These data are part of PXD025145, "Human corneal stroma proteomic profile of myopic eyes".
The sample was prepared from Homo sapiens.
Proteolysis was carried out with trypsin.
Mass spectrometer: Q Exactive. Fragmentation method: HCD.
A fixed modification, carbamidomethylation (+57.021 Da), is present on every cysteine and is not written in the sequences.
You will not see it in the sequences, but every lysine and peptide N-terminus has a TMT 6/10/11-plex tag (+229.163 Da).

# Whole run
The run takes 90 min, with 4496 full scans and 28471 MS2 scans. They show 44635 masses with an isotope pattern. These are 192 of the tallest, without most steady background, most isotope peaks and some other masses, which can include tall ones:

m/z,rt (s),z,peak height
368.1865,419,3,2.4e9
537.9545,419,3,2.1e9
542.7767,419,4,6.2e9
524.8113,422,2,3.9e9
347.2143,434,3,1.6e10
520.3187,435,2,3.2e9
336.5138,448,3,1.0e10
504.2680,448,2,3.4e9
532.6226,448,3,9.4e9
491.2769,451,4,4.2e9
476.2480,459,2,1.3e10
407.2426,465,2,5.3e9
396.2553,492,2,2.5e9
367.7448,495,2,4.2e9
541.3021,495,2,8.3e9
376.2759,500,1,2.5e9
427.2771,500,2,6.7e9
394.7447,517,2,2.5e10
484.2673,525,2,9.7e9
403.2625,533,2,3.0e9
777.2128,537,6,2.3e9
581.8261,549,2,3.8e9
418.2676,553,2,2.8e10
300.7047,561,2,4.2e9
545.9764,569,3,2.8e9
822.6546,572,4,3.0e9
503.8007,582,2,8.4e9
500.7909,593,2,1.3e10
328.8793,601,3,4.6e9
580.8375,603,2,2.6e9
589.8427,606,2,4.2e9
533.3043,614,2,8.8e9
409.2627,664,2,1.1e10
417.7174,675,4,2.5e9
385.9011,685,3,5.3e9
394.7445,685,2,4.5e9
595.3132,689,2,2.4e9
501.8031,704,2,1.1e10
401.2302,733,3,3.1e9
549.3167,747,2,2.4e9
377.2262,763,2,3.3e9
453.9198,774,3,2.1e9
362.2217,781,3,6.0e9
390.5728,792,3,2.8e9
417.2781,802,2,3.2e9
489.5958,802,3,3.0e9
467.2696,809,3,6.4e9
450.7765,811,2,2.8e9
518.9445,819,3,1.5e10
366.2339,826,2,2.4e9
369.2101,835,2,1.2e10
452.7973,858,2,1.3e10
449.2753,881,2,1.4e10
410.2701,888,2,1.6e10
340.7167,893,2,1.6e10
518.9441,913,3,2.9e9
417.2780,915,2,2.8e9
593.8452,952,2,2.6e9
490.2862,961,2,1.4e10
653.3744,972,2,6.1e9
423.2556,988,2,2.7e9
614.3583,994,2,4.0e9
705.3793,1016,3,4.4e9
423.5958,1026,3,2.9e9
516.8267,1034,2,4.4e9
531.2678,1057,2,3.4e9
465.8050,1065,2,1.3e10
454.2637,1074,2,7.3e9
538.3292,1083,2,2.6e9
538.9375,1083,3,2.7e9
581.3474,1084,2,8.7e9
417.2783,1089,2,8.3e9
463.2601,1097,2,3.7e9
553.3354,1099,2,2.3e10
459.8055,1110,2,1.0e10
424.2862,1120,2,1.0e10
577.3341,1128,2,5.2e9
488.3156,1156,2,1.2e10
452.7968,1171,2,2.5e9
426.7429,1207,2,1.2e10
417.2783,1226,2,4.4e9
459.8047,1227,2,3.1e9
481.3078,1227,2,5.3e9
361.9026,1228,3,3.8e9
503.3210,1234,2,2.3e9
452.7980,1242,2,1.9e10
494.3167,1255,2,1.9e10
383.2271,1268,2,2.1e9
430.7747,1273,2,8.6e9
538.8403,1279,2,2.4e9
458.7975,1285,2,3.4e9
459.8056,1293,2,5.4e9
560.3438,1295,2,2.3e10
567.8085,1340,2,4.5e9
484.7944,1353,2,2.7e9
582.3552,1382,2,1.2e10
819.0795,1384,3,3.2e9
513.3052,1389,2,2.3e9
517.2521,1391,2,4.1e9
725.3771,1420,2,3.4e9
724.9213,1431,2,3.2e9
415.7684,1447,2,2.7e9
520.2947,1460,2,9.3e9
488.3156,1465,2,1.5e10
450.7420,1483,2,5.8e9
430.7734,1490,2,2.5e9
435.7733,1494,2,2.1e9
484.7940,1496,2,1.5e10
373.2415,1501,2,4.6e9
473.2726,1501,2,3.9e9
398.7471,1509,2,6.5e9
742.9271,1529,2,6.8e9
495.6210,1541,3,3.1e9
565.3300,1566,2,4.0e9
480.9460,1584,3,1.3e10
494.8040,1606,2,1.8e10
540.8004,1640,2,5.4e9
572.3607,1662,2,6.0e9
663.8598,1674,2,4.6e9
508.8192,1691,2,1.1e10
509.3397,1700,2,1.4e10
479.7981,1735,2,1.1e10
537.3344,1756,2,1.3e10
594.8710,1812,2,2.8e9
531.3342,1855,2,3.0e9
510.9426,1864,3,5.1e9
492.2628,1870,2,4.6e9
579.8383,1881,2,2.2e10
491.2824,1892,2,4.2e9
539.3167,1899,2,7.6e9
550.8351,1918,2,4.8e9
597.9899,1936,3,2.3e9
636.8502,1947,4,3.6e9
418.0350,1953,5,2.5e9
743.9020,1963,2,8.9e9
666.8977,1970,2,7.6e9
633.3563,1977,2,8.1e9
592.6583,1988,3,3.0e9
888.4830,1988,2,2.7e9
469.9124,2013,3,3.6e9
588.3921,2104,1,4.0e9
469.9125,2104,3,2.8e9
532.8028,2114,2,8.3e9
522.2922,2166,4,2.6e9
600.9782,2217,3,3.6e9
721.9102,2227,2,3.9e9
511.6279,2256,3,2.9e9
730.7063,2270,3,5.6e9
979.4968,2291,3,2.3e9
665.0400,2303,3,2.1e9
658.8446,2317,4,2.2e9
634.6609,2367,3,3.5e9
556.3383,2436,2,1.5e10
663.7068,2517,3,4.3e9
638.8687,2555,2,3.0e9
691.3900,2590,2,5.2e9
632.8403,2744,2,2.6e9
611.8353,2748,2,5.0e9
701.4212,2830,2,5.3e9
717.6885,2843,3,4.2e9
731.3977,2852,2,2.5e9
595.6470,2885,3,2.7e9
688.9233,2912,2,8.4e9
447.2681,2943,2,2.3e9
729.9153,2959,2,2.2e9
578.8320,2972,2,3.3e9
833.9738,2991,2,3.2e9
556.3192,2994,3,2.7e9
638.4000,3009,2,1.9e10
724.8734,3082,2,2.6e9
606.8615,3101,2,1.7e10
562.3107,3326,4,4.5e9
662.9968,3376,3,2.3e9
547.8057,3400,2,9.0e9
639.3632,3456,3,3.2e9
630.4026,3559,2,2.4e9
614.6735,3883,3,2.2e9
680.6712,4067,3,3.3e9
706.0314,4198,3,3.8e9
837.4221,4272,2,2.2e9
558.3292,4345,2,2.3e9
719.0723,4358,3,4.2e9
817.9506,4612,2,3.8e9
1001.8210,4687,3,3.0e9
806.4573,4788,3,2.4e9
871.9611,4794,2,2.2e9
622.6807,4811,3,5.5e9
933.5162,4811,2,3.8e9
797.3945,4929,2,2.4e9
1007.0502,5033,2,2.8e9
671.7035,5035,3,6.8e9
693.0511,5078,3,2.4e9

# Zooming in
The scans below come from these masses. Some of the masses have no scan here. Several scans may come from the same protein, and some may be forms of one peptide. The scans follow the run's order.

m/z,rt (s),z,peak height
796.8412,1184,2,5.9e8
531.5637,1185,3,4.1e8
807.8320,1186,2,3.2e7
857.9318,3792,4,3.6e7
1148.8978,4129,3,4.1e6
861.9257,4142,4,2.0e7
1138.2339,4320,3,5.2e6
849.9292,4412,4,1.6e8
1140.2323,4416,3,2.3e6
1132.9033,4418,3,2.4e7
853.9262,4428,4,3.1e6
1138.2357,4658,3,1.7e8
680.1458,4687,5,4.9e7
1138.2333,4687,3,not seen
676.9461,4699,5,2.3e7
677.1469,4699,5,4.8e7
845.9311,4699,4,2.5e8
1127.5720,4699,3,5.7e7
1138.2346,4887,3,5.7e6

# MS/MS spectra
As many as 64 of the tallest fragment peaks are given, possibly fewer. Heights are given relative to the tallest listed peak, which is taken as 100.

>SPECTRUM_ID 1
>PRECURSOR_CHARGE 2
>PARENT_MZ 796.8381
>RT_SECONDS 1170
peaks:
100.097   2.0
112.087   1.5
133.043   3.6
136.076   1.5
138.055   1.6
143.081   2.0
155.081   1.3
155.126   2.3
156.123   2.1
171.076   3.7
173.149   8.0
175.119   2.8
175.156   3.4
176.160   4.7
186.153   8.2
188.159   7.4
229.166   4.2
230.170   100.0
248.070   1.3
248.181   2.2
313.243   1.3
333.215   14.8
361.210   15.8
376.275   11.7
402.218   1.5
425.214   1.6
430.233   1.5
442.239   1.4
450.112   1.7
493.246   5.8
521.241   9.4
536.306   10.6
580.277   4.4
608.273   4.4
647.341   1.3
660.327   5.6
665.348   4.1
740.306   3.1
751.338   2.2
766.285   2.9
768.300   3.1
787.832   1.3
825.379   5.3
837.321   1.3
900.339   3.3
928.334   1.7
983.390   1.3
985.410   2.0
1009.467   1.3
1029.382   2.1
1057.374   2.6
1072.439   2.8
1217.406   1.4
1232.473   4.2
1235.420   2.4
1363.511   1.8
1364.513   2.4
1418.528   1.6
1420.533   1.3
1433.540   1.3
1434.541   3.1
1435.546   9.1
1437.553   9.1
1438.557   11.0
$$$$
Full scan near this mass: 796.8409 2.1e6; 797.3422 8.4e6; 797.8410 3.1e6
Hits:
- MCSCCECK | secure, 99%
From: Collagen alpha-1(VI) chain (COL6A1, P12109)
Annotated peaks:
  133.04 imm(C(cam))
  230.17 intact tag
  333.22 a1
  361.21 b1
  376.28 y1
  450.11 int CCE
  493.25 a2
  521.24 b2
  536.31 y2
  580.28 a3
  608.27 b3
  647.34 y3-H2O
  665.35 y3
  740.31 a4
  768.30 b4
  787.83 precursor-H2O++
  825.38 y4
  900.34 a5
  928.33 b5
  985.41 y5
  1029.38 a6
  1057.37 b6
  1072.44 y6
  1217.41 b7
  1232.47 y7

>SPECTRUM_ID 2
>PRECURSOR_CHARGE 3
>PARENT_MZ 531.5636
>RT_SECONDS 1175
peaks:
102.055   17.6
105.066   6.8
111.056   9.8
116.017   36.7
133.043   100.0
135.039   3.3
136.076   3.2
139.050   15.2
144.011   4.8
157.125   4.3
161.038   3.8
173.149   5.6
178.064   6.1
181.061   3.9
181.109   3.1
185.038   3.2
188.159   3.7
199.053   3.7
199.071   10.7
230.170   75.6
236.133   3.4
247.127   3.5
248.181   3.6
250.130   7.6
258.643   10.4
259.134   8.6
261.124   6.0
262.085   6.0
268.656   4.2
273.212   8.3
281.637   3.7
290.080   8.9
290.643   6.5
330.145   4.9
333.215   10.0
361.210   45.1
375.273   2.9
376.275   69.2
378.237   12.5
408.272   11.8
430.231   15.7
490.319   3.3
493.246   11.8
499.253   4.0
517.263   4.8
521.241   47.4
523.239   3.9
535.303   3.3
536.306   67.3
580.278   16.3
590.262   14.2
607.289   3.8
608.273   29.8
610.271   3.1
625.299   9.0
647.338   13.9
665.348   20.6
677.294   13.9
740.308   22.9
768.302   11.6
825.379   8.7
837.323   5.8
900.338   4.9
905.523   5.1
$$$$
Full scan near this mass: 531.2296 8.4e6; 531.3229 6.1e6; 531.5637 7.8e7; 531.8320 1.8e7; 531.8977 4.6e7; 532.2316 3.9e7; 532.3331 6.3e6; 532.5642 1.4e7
The same neutral mass as scan 1, in a different charge state and at about the same time. Shared peaks include that scan's b1, b2, b3, b4, y1, y2, y3 and y4.
Hits:
- MCSCCECK | secure, 99%
From: Collagen alpha-1(VI) chain (COL6A1, P12109)
Annotated peaks:
  102.06 imm(E)
  133.04 imm(C(cam))
  230.17 intact tag
  262.09 int CE-CO
  268.66 y2++
  290.08 int CE
  333.22 a1
  361.21 b1
  376.28 y1
  493.25 a2
  521.24 b2
  536.31 y2
  580.28 a3
  590.26 b3-H2O
  608.27 b3
  647.34 y3-H2O
  665.35 y3
  740.31 a4
  768.30 b4
  825.38 y4

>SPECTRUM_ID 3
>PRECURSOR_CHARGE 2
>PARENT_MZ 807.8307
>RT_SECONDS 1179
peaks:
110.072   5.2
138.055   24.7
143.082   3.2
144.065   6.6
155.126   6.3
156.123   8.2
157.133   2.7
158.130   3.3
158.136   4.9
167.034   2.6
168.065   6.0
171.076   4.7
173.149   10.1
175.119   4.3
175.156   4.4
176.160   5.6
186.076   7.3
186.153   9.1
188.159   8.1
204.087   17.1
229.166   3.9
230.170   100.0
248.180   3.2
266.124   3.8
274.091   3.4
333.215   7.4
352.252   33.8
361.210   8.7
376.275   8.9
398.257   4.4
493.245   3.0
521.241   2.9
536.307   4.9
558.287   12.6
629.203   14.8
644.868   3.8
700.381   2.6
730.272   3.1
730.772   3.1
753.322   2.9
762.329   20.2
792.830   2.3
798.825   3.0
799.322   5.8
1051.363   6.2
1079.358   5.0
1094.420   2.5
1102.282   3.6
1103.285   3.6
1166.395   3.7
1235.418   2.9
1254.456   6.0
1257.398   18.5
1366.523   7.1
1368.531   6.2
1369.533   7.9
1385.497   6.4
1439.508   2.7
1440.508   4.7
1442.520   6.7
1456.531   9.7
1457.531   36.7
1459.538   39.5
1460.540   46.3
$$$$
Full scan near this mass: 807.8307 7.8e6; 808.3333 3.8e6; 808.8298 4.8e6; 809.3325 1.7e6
Hits:
- MCSCCECK + a sodium ion in place of a proton (+21.982 Da) (site open) | uncertain, 40%
From: Collagen alpha-1(VI) chain (COL6A1, P12109), if the peptide is right
Annotated peaks:
  230.17 intact tag
  333.22 a1
  361.21 b1
  376.28 y1
  493.25 a2
  521.24 b2
  536.31 y2
  798.83 precursor-H2O++
  799.32 precursor-NH3++
  1051.36 a6
  1079.36 b6
  1094.42 y6
  1254.46 y7

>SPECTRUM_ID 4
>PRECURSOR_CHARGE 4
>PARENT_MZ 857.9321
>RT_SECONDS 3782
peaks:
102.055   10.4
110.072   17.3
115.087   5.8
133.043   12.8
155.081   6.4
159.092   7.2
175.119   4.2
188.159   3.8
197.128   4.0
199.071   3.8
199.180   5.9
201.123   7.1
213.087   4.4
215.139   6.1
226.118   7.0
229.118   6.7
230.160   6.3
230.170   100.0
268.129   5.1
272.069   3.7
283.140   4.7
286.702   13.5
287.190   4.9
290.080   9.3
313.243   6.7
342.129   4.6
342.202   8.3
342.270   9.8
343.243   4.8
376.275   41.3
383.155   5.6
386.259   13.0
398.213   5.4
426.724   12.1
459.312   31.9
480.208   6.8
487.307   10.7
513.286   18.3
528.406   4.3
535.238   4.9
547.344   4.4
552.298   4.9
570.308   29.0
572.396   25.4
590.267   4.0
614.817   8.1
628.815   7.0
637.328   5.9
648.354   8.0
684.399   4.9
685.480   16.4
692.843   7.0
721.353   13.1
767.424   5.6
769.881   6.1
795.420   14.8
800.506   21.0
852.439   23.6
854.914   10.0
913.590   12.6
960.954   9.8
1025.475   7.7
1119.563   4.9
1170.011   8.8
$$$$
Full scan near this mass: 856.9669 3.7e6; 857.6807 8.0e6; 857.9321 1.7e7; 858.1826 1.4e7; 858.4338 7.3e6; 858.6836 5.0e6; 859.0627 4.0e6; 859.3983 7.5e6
Hits:
- GPEGPQGPP(+15.99)GHQGPP(+15.99)GPDECEILDIIM(+15.99)K | outside chance, 35%
From: Collagen alpha-1(VI) chain (COL6A1, P12109), if the peptide is right
Annotated peaks:
  102.06 imm(E)
  110.07 imm(H)
  133.04 imm(C(cam))
  230.17 intact tag
  268.13 int GPP(+15.99)
  283.14 int GPQ
  287.19 b1
  342.13 int PDE
  342.20 int ILD
  376.28 y1
  383.16 int P(+15.99)GPD
  459.31 y2-CH4SO
  480.21 int PP(+15.99)GPD
  513.29 b3
  552.30 b4-H2O
  570.31 b4
  572.40 y3-CH4SO
  590.27 int PP(+15.99)GHQG
  628.82 b11++
  685.48 y4-CH4SO
  692.84 b12++
  721.35 b13++
  767.42 a6
  769.88 b14++
  795.42 b6
  800.51 y5-CH4SO
  852.44 b7
  854.91 b16++
  913.59 y6-CH4SO
  960.95 b18++
  1025.48 b19++
  1119.56 b10
  1170.01 b21++

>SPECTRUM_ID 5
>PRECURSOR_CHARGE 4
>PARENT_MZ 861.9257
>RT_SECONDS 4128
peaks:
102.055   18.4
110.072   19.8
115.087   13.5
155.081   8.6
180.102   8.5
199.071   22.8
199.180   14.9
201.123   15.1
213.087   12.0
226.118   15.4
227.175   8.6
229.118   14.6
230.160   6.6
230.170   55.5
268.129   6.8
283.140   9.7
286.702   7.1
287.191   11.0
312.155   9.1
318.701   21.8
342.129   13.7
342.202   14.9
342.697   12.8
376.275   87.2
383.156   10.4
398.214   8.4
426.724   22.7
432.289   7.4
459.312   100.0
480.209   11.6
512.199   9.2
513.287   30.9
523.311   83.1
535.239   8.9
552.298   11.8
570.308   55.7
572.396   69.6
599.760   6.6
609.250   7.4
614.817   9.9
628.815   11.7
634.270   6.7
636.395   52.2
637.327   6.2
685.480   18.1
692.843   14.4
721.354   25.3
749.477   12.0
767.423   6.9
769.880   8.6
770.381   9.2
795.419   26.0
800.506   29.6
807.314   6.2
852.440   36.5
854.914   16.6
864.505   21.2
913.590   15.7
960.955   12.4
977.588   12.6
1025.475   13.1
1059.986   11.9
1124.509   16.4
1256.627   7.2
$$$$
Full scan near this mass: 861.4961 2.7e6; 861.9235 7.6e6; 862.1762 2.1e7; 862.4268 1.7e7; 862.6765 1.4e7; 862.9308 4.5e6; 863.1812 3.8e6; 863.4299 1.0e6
Hits: not identified

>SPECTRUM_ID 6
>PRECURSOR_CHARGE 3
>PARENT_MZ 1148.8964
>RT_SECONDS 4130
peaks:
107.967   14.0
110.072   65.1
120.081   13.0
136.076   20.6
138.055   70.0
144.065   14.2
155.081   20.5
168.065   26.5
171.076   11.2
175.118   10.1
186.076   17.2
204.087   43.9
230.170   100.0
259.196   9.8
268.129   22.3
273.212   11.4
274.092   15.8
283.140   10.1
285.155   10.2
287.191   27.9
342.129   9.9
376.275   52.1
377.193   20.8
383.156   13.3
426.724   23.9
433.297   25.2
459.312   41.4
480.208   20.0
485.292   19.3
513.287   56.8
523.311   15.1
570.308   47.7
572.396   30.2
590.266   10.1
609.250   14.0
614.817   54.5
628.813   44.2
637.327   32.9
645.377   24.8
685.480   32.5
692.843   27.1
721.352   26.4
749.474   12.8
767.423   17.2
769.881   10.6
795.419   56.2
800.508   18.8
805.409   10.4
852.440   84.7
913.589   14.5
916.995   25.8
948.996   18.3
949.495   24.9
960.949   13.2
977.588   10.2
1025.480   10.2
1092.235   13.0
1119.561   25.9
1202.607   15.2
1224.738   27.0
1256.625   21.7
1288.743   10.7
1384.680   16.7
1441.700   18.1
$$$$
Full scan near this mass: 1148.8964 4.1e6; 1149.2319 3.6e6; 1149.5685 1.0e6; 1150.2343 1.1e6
Hits: not identified

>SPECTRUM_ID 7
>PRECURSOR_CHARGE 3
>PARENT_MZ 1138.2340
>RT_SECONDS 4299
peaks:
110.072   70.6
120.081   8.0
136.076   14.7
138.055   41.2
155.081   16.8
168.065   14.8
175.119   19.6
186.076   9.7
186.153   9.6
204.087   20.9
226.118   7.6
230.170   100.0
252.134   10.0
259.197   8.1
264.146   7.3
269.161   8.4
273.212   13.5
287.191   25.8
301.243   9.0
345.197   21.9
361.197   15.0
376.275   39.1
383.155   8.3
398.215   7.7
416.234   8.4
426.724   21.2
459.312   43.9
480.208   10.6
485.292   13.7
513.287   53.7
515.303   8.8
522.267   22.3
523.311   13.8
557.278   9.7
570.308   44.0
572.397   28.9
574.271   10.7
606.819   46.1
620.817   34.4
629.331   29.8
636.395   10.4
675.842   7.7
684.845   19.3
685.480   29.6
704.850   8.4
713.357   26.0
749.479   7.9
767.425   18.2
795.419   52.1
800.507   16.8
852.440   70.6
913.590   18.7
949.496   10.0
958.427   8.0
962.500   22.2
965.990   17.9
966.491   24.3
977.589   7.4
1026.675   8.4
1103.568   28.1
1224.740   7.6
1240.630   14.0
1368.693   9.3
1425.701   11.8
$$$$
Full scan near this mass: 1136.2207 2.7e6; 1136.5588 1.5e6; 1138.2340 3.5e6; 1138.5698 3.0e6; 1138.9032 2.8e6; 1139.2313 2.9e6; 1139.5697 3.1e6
Hits:
- GPEGPQGPPGHQGPP(+15.99)GPDECEILDIIM(+15.99)K | favoured, 65%
From: Collagen alpha-1(VI) chain (COL6A1, P12109), if the peptide is right
Annotated peaks:
  110.07 imm(H)
  155.08 int GP
  226.12 int PQ
  230.17 intact tag
  252.13 int GPP
  259.20 a1
  287.19 b1
  376.28 y1
  383.16 int P(+15.99)GPD
  459.31 y2-CH4SO
  480.21 int PP(+15.99)GPD
  485.29 a3
  513.29 b3
  523.31 y2
  570.31 b4
  572.40 y3-CH4SO
  574.27 int PPGHQG
  620.82 b11++
  636.40 y3
  675.84 b12-H2O++
  684.85 b12++
  685.48 y4-CH4SO
  704.85 b13-NH3++
  713.36 b13++
  749.48 y4
  767.43 a6
  795.42 b6
  800.51 y5-CH4SO
  852.44 b7
  913.59 y6-CH4SO
  949.50 b8
  977.59 y6
  1026.68 y7-CH4SO
  1103.57 b10
  1240.63 b11
  1368.69 b12
  1425.70 b13

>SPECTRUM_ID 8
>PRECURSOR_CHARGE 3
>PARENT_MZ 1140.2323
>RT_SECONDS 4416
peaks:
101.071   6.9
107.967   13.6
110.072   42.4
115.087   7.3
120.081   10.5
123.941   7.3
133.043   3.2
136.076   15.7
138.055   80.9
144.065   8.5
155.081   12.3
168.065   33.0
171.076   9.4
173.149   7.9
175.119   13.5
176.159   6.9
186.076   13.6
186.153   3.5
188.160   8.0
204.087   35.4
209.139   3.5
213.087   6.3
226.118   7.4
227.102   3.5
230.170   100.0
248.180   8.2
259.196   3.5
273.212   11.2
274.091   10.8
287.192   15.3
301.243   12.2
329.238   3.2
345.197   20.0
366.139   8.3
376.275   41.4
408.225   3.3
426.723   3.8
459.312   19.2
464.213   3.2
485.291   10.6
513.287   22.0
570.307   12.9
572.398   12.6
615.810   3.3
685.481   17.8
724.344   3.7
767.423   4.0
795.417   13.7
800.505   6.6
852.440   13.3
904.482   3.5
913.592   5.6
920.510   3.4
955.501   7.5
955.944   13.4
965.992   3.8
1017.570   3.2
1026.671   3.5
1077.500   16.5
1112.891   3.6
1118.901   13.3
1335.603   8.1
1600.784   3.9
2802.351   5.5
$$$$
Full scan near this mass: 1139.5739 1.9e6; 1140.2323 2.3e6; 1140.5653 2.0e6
Hits:
- GPEGPQGPPGHQGPPGPDECEILDIIM(+15.99)K plus a sodium ion in place of a proton (+21.982 Da), site not determined | uncertain, 40%
From: Collagen alpha-1(VI) chain (COL6A1, P12109), if the peptide is right
Annotated peaks:
  101.07 imm(Q)
  110.07 imm(H)
  133.04 imm(C(cam))
  230.17 intact tag
  259.20 a1
  287.19 b1
  376.28 y1
  459.31 y2-CH4SO
  485.29 a3
  513.29 b3
  570.31 b4
  572.40 y3-CH4SO
  685.48 y4-CH4SO
  767.42 a6
  795.42 b6
  800.51 y5-CH4SO
  852.44 b7
  913.59 y6-CH4SO
  955.94 b18++
  1026.67 y7-CH4SO
  1118.90 precursor-CH4SO+++
  1335.60 b24++

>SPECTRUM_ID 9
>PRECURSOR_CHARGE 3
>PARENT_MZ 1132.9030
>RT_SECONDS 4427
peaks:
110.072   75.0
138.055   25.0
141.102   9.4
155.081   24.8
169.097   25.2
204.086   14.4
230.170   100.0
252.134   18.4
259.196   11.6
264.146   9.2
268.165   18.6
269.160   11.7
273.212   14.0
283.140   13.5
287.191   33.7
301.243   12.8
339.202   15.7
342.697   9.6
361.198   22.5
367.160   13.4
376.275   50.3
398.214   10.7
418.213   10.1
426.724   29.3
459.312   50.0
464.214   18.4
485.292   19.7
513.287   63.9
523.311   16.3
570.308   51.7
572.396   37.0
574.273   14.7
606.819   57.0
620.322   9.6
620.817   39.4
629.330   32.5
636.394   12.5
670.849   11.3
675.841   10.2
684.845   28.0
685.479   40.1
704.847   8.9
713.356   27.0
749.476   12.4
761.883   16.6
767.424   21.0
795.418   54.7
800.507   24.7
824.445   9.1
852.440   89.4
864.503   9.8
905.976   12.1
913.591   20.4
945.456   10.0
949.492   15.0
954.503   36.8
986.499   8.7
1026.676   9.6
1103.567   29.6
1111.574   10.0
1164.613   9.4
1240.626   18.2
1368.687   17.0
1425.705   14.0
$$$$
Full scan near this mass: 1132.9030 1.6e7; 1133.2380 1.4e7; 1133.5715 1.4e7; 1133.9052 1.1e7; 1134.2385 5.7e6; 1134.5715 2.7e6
Hits:
- GPEGPQGPPGHQGPPGPDECEILDIIM(+15.99)K | secure, 99%
From: Collagen alpha-1(VI) chain (COL6A1, P12109)
Annotated peaks:
  110.07 imm(H)
  155.08 int GP
  230.17 intact tag
  252.13 int GPP
  259.20 a1
  283.14 int GPQ
  287.19 b1
  367.16 int PGPD
  376.28 y1
  459.31 y2-CH4SO
  464.21 int PPGPD
  485.29 a3
  513.29 b3
  523.31 y2
  570.31 b4
  572.40 y3-CH4SO
  574.27 int PPGHQG
  620.82 b11++
  636.39 y3
  675.84 b12-H2O++
  684.85 b12++
  685.48 y4-CH4SO
  704.85 b13-NH3++
  713.36 b13++
  749.48 y4
  761.88 b14++
  767.42 a6
  795.42 b6
  800.51 y5-CH4SO
  824.45 a7
  852.44 b7
  864.50 y5
  913.59 y6-CH4SO
  949.49 b8
  954.50 y15-CH4SO++
  986.50 y15++
  1026.68 y7-CH4SO
  1103.57 b10
  1111.57 precursor-CH4SO+++
  1240.63 b11
  1368.69 b12
  1425.71 b13

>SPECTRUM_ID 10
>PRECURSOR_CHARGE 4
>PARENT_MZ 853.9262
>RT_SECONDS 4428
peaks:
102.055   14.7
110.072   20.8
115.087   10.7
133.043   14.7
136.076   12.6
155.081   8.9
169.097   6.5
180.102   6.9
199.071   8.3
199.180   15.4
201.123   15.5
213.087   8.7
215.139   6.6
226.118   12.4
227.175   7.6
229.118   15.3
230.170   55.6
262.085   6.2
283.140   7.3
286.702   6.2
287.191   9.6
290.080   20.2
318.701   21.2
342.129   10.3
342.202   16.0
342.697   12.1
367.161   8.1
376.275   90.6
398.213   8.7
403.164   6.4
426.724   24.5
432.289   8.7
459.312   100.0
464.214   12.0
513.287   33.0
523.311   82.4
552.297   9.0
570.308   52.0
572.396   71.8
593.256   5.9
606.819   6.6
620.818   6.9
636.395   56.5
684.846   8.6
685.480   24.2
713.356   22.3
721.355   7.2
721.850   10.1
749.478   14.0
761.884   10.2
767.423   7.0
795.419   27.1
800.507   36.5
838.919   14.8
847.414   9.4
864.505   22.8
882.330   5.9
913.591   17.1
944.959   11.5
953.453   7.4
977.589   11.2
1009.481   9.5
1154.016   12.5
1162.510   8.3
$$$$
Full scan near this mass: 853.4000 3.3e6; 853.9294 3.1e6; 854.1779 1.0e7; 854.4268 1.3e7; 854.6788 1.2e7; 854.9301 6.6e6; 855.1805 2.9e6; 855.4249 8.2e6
Hits: none found

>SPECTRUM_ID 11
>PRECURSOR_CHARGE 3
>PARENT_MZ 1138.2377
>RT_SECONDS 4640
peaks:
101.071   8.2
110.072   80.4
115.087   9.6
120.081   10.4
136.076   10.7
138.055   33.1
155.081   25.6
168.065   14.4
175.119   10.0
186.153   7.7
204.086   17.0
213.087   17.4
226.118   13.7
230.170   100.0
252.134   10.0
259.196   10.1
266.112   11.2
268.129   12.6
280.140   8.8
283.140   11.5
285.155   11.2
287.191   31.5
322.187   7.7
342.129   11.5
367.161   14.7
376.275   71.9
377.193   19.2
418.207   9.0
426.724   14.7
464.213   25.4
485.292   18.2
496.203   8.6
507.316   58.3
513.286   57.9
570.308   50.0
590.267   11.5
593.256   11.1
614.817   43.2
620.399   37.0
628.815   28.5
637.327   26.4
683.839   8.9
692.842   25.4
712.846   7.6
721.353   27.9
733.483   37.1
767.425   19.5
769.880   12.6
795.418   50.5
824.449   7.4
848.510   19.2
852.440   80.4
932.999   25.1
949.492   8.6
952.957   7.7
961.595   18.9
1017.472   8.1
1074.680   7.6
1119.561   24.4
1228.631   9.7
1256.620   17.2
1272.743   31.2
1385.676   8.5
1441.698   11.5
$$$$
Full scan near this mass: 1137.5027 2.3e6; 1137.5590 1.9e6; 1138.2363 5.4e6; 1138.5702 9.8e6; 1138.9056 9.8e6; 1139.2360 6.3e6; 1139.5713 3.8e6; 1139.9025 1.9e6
Hits: unidentified

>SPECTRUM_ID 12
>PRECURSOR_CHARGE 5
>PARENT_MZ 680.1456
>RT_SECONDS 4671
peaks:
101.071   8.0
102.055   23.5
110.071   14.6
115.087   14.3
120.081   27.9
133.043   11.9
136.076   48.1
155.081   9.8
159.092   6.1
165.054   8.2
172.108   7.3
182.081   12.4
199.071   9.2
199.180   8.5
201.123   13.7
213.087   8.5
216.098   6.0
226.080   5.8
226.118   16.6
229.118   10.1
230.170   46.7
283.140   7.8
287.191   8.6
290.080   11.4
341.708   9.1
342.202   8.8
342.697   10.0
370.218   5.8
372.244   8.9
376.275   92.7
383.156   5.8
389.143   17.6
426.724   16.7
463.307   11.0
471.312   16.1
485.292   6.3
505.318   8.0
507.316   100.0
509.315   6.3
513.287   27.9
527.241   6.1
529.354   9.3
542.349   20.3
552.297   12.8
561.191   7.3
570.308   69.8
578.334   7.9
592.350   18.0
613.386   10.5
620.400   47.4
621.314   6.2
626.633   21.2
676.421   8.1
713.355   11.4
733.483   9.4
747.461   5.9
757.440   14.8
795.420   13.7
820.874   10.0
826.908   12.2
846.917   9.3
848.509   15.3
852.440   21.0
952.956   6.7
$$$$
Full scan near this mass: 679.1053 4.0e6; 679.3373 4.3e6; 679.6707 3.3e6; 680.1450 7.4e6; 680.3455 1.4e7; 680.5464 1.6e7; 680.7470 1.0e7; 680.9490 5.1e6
The same neutral mass as scan 9, at another charge, but 4 min later. A modification may sit on another residue here, which would move the fragments between the two sites. The peaks in common include that scan's b1, b3, b4, b6, b7, b13++ and y1.
Hits:
- GPEGPQGPPGHQGPP(+15.99)GPDECEILDIIMK | favoured, 75%
- GPEGPQGPP(+15.99)GHQGPPGPDECEILDIIMK | outside chance, 5%
- GPEGPQGPPGHQGP(+15.99)PGPDECEILDIIMK | outside chance, 5%
From: Collagen alpha-1(VI) chain (COL6A1, P12109)
Annotated peaks (first sequence):
  101.07 imm(Q)
  102.06 imm(E)
  110.07 imm(H)
  133.04 imm(C(cam))
  155.08 int GP
  201.12 int LD-CO
  213.09 int PD
  226.12 int PQ
  229.12 int LD
  230.17 intact tag
  283.14 int GPQ
  287.19 b1
  290.08 int EC
  342.20 int ILD
  376.28 y1
  383.16 int P(+15.99)GPD
  485.29 a3
  507.32 y2
  513.29 b3
  552.30 b4-H2O
  570.31 b4
  620.40 y3
  713.36 b13++
  733.48 y4
  795.42 b6
  846.92 b16++
  848.51 y5
  852.44 b7
  952.96 b18++

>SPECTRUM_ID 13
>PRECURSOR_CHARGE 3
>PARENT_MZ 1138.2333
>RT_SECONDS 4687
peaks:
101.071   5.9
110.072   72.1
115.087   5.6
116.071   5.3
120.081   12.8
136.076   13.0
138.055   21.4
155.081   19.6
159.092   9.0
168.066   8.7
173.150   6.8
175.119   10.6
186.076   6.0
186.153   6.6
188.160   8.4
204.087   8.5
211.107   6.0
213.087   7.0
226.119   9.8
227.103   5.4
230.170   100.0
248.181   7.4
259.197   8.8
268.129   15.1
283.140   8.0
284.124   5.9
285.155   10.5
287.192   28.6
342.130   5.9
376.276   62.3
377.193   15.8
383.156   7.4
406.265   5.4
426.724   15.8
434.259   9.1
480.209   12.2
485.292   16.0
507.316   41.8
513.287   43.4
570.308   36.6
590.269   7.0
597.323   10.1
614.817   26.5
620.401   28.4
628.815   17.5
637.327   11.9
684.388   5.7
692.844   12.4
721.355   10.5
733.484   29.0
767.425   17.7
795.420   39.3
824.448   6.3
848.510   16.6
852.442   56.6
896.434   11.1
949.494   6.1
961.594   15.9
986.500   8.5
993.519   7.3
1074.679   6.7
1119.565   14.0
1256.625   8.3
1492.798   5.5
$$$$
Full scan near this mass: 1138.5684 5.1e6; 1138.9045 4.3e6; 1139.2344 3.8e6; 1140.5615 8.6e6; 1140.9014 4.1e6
Relative to scan 9, this peptide measures about 15.99 Da heavier. Recurring here: scan 9's b1, b3, b4, b6, b7, b8, y1 and y15++. Shifted by that mass, divided by the ion's charge: that scan's b10 to 1119.57, b11 to 1256.63, b11++ to 628.82, b12++ to 692.84, b13++ to 721.36.
Hits:
- GPEGPQGPP(+15.99)GHQGPP(+15.99)GPDECEILDIIMK | favoured, 65%
From: Collagen alpha-1(VI) chain (COL6A1, P12109), if the peptide is right
Annotated peaks:
  101.07 imm(Q)
  110.07 imm(H)
  155.08 int GP
  211.11 int PP(+15.99)
  213.09 int PD
  226.12 int PQ
  227.10 int PE
  230.17 intact tag
  259.20 a1
  268.13 int GPP(+15.99)
  283.14 int GPQ
  284.12 int PEG
  287.19 b1
  342.13 int PDE
  376.28 y1
  383.16 int P(+15.99)GPD
  480.21 int PP(+15.99)GPD
  485.29 a3
  507.32 y2
  513.29 b3
  570.31 b4
  590.27 int PP(+15.99)GHQG
  620.40 y3
  628.82 b11++
  692.84 b12++
  721.36 b13++
  733.48 y4
  767.43 a6
  795.42 b6
  824.45 a7
  848.51 y5
  852.44 b7
  949.49 b8
  961.59 y6
  986.50 y15++
  1074.68 y7
  1119.57 b10
  1256.63 b11
  1492.80 y10

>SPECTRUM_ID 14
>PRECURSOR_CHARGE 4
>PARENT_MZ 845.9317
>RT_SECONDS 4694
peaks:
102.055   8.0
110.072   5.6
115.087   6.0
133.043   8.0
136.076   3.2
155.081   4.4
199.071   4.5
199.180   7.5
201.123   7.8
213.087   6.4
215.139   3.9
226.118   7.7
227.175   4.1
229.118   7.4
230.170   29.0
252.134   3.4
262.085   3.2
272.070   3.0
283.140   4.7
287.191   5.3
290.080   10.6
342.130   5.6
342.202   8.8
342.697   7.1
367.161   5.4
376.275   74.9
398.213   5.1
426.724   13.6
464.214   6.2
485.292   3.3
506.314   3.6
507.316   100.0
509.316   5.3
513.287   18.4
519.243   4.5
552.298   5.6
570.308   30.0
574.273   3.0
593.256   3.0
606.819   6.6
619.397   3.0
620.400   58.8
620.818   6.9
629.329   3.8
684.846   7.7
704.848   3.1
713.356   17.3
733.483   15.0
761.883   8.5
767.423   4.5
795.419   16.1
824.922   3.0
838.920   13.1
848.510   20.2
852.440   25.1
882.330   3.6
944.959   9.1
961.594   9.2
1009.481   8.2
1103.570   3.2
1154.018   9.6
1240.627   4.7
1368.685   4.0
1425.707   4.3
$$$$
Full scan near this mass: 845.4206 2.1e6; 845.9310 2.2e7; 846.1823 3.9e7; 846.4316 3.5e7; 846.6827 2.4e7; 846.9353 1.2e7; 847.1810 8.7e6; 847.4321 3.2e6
Relative to scan 9, the neutral mass is about 15.99 Da lighter. The peaks in common include scan 9's b11, b11++, b12, b12++, b13, b13++, b14++ and y1. Moved by the same mass: that scan's y2 to 507.32, y3 to 620.40, y4 to 733.48, y5 to 848.51.
Hits:
- GPEGPQGPPGHQGPPGPDECEILDIIMK | secure, 99%
From: Collagen alpha-1(VI) chain (COL6A1, P12109)
Annotated peaks:
  102.06 imm(E)
  110.07 imm(H)
  133.04 imm(C(cam))
  155.08 int GP
  199.18 int IL-CO
  201.12 int LD-CO
  213.09 int PD
  226.12 int PQ
  227.18 int IL
  229.12 int LD
  230.17 intact tag
  252.13 int GPP
  262.09 int EC-CO
  272.07 int EC-H2O
  283.14 int GPQ
  287.19 b1
  290.08 int EC
  342.13 int PDE
  342.20 int ILD
  367.16 int PGPD
  376.28 y1
  464.21 int PPGPD
  485.29 a3
  507.32 y2
  513.29 b3
  552.30 b4-H2O
  570.31 b4
  574.27 int PPGHQG
  593.26 int PPGPDE
  620.40 y3
  620.82 b11++
  684.85 b12++
  704.85 b13-NH3++
  713.36 b13++
  733.48 y4
  761.88 b14++
  767.42 a6
  795.42 b6
  838.92 b16++
  848.51 y5
  852.44 b7
  944.96 b18++
  961.59 y6
  1009.48 b19++
  1103.57 b10
  1154.02 b21++
  1240.63 b11
  1368.69 b12
  1425.71 b13

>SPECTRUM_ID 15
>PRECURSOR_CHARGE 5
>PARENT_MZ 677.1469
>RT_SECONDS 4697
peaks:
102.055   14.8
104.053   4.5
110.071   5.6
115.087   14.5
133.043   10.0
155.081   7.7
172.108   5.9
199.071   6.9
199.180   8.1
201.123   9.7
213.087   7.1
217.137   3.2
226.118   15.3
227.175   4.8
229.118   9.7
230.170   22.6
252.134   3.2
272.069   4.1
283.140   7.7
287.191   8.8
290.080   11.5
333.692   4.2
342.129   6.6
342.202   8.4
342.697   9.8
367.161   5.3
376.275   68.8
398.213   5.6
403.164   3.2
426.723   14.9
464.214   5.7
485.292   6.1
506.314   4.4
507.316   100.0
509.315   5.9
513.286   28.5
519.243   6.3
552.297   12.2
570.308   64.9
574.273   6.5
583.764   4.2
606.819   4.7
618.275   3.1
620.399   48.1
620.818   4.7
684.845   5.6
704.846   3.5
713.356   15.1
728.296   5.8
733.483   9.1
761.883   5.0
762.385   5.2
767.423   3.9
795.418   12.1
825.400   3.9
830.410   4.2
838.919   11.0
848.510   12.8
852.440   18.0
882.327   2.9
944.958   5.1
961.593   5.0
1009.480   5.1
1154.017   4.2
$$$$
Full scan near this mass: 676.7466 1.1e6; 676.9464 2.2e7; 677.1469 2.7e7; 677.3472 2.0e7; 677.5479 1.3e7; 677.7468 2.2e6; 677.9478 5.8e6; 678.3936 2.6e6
Hits:
- GPEGPQGPPGHQGPPGPDECEILDIIMK at M+1 | secure, 99%
From: Collagen alpha-1(VI) chain (COL6A1, P12109)
Annotated peaks:
  102.06 imm(E)
  104.05 imm(M)
  110.07 imm(H)
  133.04 imm(C(cam))
  155.08 int GP
  199.18 int IL-CO
  201.12 int LD-CO
  213.09 int PD
  226.12 int PQ
  227.18 int IL
  229.12 int LD
  230.17 intact tag
  252.13 int GPP
  272.07 int EC-H2O
  283.14 int GPQ
  287.19 b1
  290.08 int EC
  342.13 int PDE
  342.20 int ILD
  367.16 int PGPD
  376.28 y1
  403.16 int CEI
  464.21 int PPGPD
  485.29 a3
  507.32 y2
  513.29 b3
  552.30 b4-H2O
  570.31 b4
  574.27 int PPGHQG
  620.40 y3
  620.82 b11++
  684.85 b12++
  704.85 b13-NH3++
  713.36 b13++
  733.48 y4
  761.88 b14++
  762.39 b14++ 13C
  767.42 a6
  795.42 b6
  830.41 b16-NH3++
  838.92 b16++
  848.51 y5
  852.44 b7
  944.96 b18++
  961.59 y6
  1009.48 b19++
  1154.02 b21++

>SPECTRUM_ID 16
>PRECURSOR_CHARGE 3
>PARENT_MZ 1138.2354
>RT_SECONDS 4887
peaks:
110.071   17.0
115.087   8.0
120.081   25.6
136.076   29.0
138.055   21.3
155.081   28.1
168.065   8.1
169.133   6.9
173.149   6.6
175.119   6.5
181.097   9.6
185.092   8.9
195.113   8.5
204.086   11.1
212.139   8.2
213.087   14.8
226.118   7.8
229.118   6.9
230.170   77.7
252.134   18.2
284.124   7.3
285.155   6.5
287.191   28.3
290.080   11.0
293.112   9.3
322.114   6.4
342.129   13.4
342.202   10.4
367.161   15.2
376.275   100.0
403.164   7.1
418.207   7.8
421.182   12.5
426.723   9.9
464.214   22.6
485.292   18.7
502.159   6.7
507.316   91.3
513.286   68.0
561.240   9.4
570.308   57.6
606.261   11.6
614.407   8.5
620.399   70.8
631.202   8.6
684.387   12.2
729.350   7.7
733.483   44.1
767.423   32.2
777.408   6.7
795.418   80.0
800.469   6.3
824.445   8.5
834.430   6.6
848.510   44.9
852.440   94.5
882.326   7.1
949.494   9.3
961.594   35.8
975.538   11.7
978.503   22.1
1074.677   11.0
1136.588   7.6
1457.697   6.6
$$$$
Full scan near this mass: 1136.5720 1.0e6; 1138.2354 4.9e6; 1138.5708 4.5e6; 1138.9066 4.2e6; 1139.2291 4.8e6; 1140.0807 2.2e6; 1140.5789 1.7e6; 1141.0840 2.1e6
Hits:
- GPEGPQGPP(+15.99)GH(+15.99)QGPPGPDECEILDIIMK | outside chance, 25%
- GPEGPQGP(+15.99)P(+15.99)GHQGPPGPDECEILDIIMK | outside chance, 5%
From: Collagen alpha-1(VI) chain (COL6A1, P12109), if the peptide is right
Annotated peaks (first sequence):
  110.07 imm(H)
  155.08 int GP
  185.09 int PD-CO
  195.11 int PP
  213.09 int PD
  226.12 int PQ
  229.12 int LD
  230.17 intact tag
  252.13 int GPP
  284.12 int PEG
  287.19 b1
  290.08 int EC
  342.13 int PDE
  342.20 int ILD
  367.16 int PGPD
  376.28 y1
  403.16 int CEI
  421.18 int PP(+15.99)GH(+15.99)
  464.21 int PPGPD
  485.29 a3
  502.16 int PDEC
  507.32 y2
  513.29 b3
  570.31 b4
  606.26 int PP(+15.99)GH(+15.99)QG
  620.40 y3
  631.20 int PDECE
  729.35 b13++
  733.48 y4
  767.42 a6
  777.41 b6-H2O
  795.42 b6
  824.45 a7
  834.43 b7-H2O
  848.51 y5
  852.44 b7
  949.49 b8
  961.59 y6
  978.50 y15++
  1074.68 y7
  1457.70 b13

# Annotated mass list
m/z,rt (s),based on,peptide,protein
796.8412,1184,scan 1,MCSCCECK,COL6A1
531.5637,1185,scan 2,MCSCCECK,COL6A1
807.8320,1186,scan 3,MCSCCECK + a sodium ion in place of a proton (+21.982 Da) (site open) (only a guess),"COL6A1, if the peptide is right"
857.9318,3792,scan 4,GPEGPQGPP(+15.99)GHQGPP(+15.99)GPDECEILDIIM(+15.99)K (only a guess),"COL6A1, if the peptide is right"
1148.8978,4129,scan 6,no label,-
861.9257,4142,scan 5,no label,-
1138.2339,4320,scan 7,GPEGPQGPPGHQGPP(+15.99)GPDECEILDIIM(+15.99)K (uncertain),"COL6A1, if the peptide is right"
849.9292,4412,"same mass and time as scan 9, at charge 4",GPEGPQGPPGHQGPPGPDECEILDIIM(+15.99)K,COL6A1
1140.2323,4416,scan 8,"GPEGPQGPPGHQGPPGPDECEILDIIM(+15.99)K plus a sodium ion in place of a proton (+21.982 Da), site not determined (only a guess)","COL6A1, if the peptide is right"
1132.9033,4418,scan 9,GPEGPQGPPGHQGPPGPDECEILDIIM(+15.99)K,COL6A1
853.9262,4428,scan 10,no label,-
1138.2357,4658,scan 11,no label,-
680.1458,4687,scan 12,GPEGPQGPPGHQGPP(+15.99)GPDECEILDIIMK (site uncertain),COL6A1
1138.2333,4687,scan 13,GPEGPQGPP(+15.99)GHQGPP(+15.99)GPDECEILDIIMK (uncertain),"COL6A1, if the peptide is right"
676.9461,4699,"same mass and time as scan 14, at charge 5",GPEGPQGPPGHQGPPGPDECEILDIIMK,COL6A1
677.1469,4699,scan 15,GPEGPQGPPGHQGPPGPDECEILDIIMK at M+1,COL6A1
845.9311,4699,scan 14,GPEGPQGPPGHQGPPGPDECEILDIIMK,COL6A1
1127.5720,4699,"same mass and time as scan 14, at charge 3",GPEGPQGPPGHQGPPGPDECEILDIIMK,COL6A1
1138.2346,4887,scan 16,GPEGPQGPP(+15.99)GH(+15.99)QGPPGPDECEILDIIMK (only a guess),"COL6A1, if the peptide is right"

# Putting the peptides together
- Scans 1, 2, 9, 12, 14 and 15: 2 peptides of Collagen alpha-1(VI) chain (COL6A1, P12109). These scans cover residues 575-610 of its 1028 residues. Scans 3, 4, 7, 8, 13 and 16 may belong here too.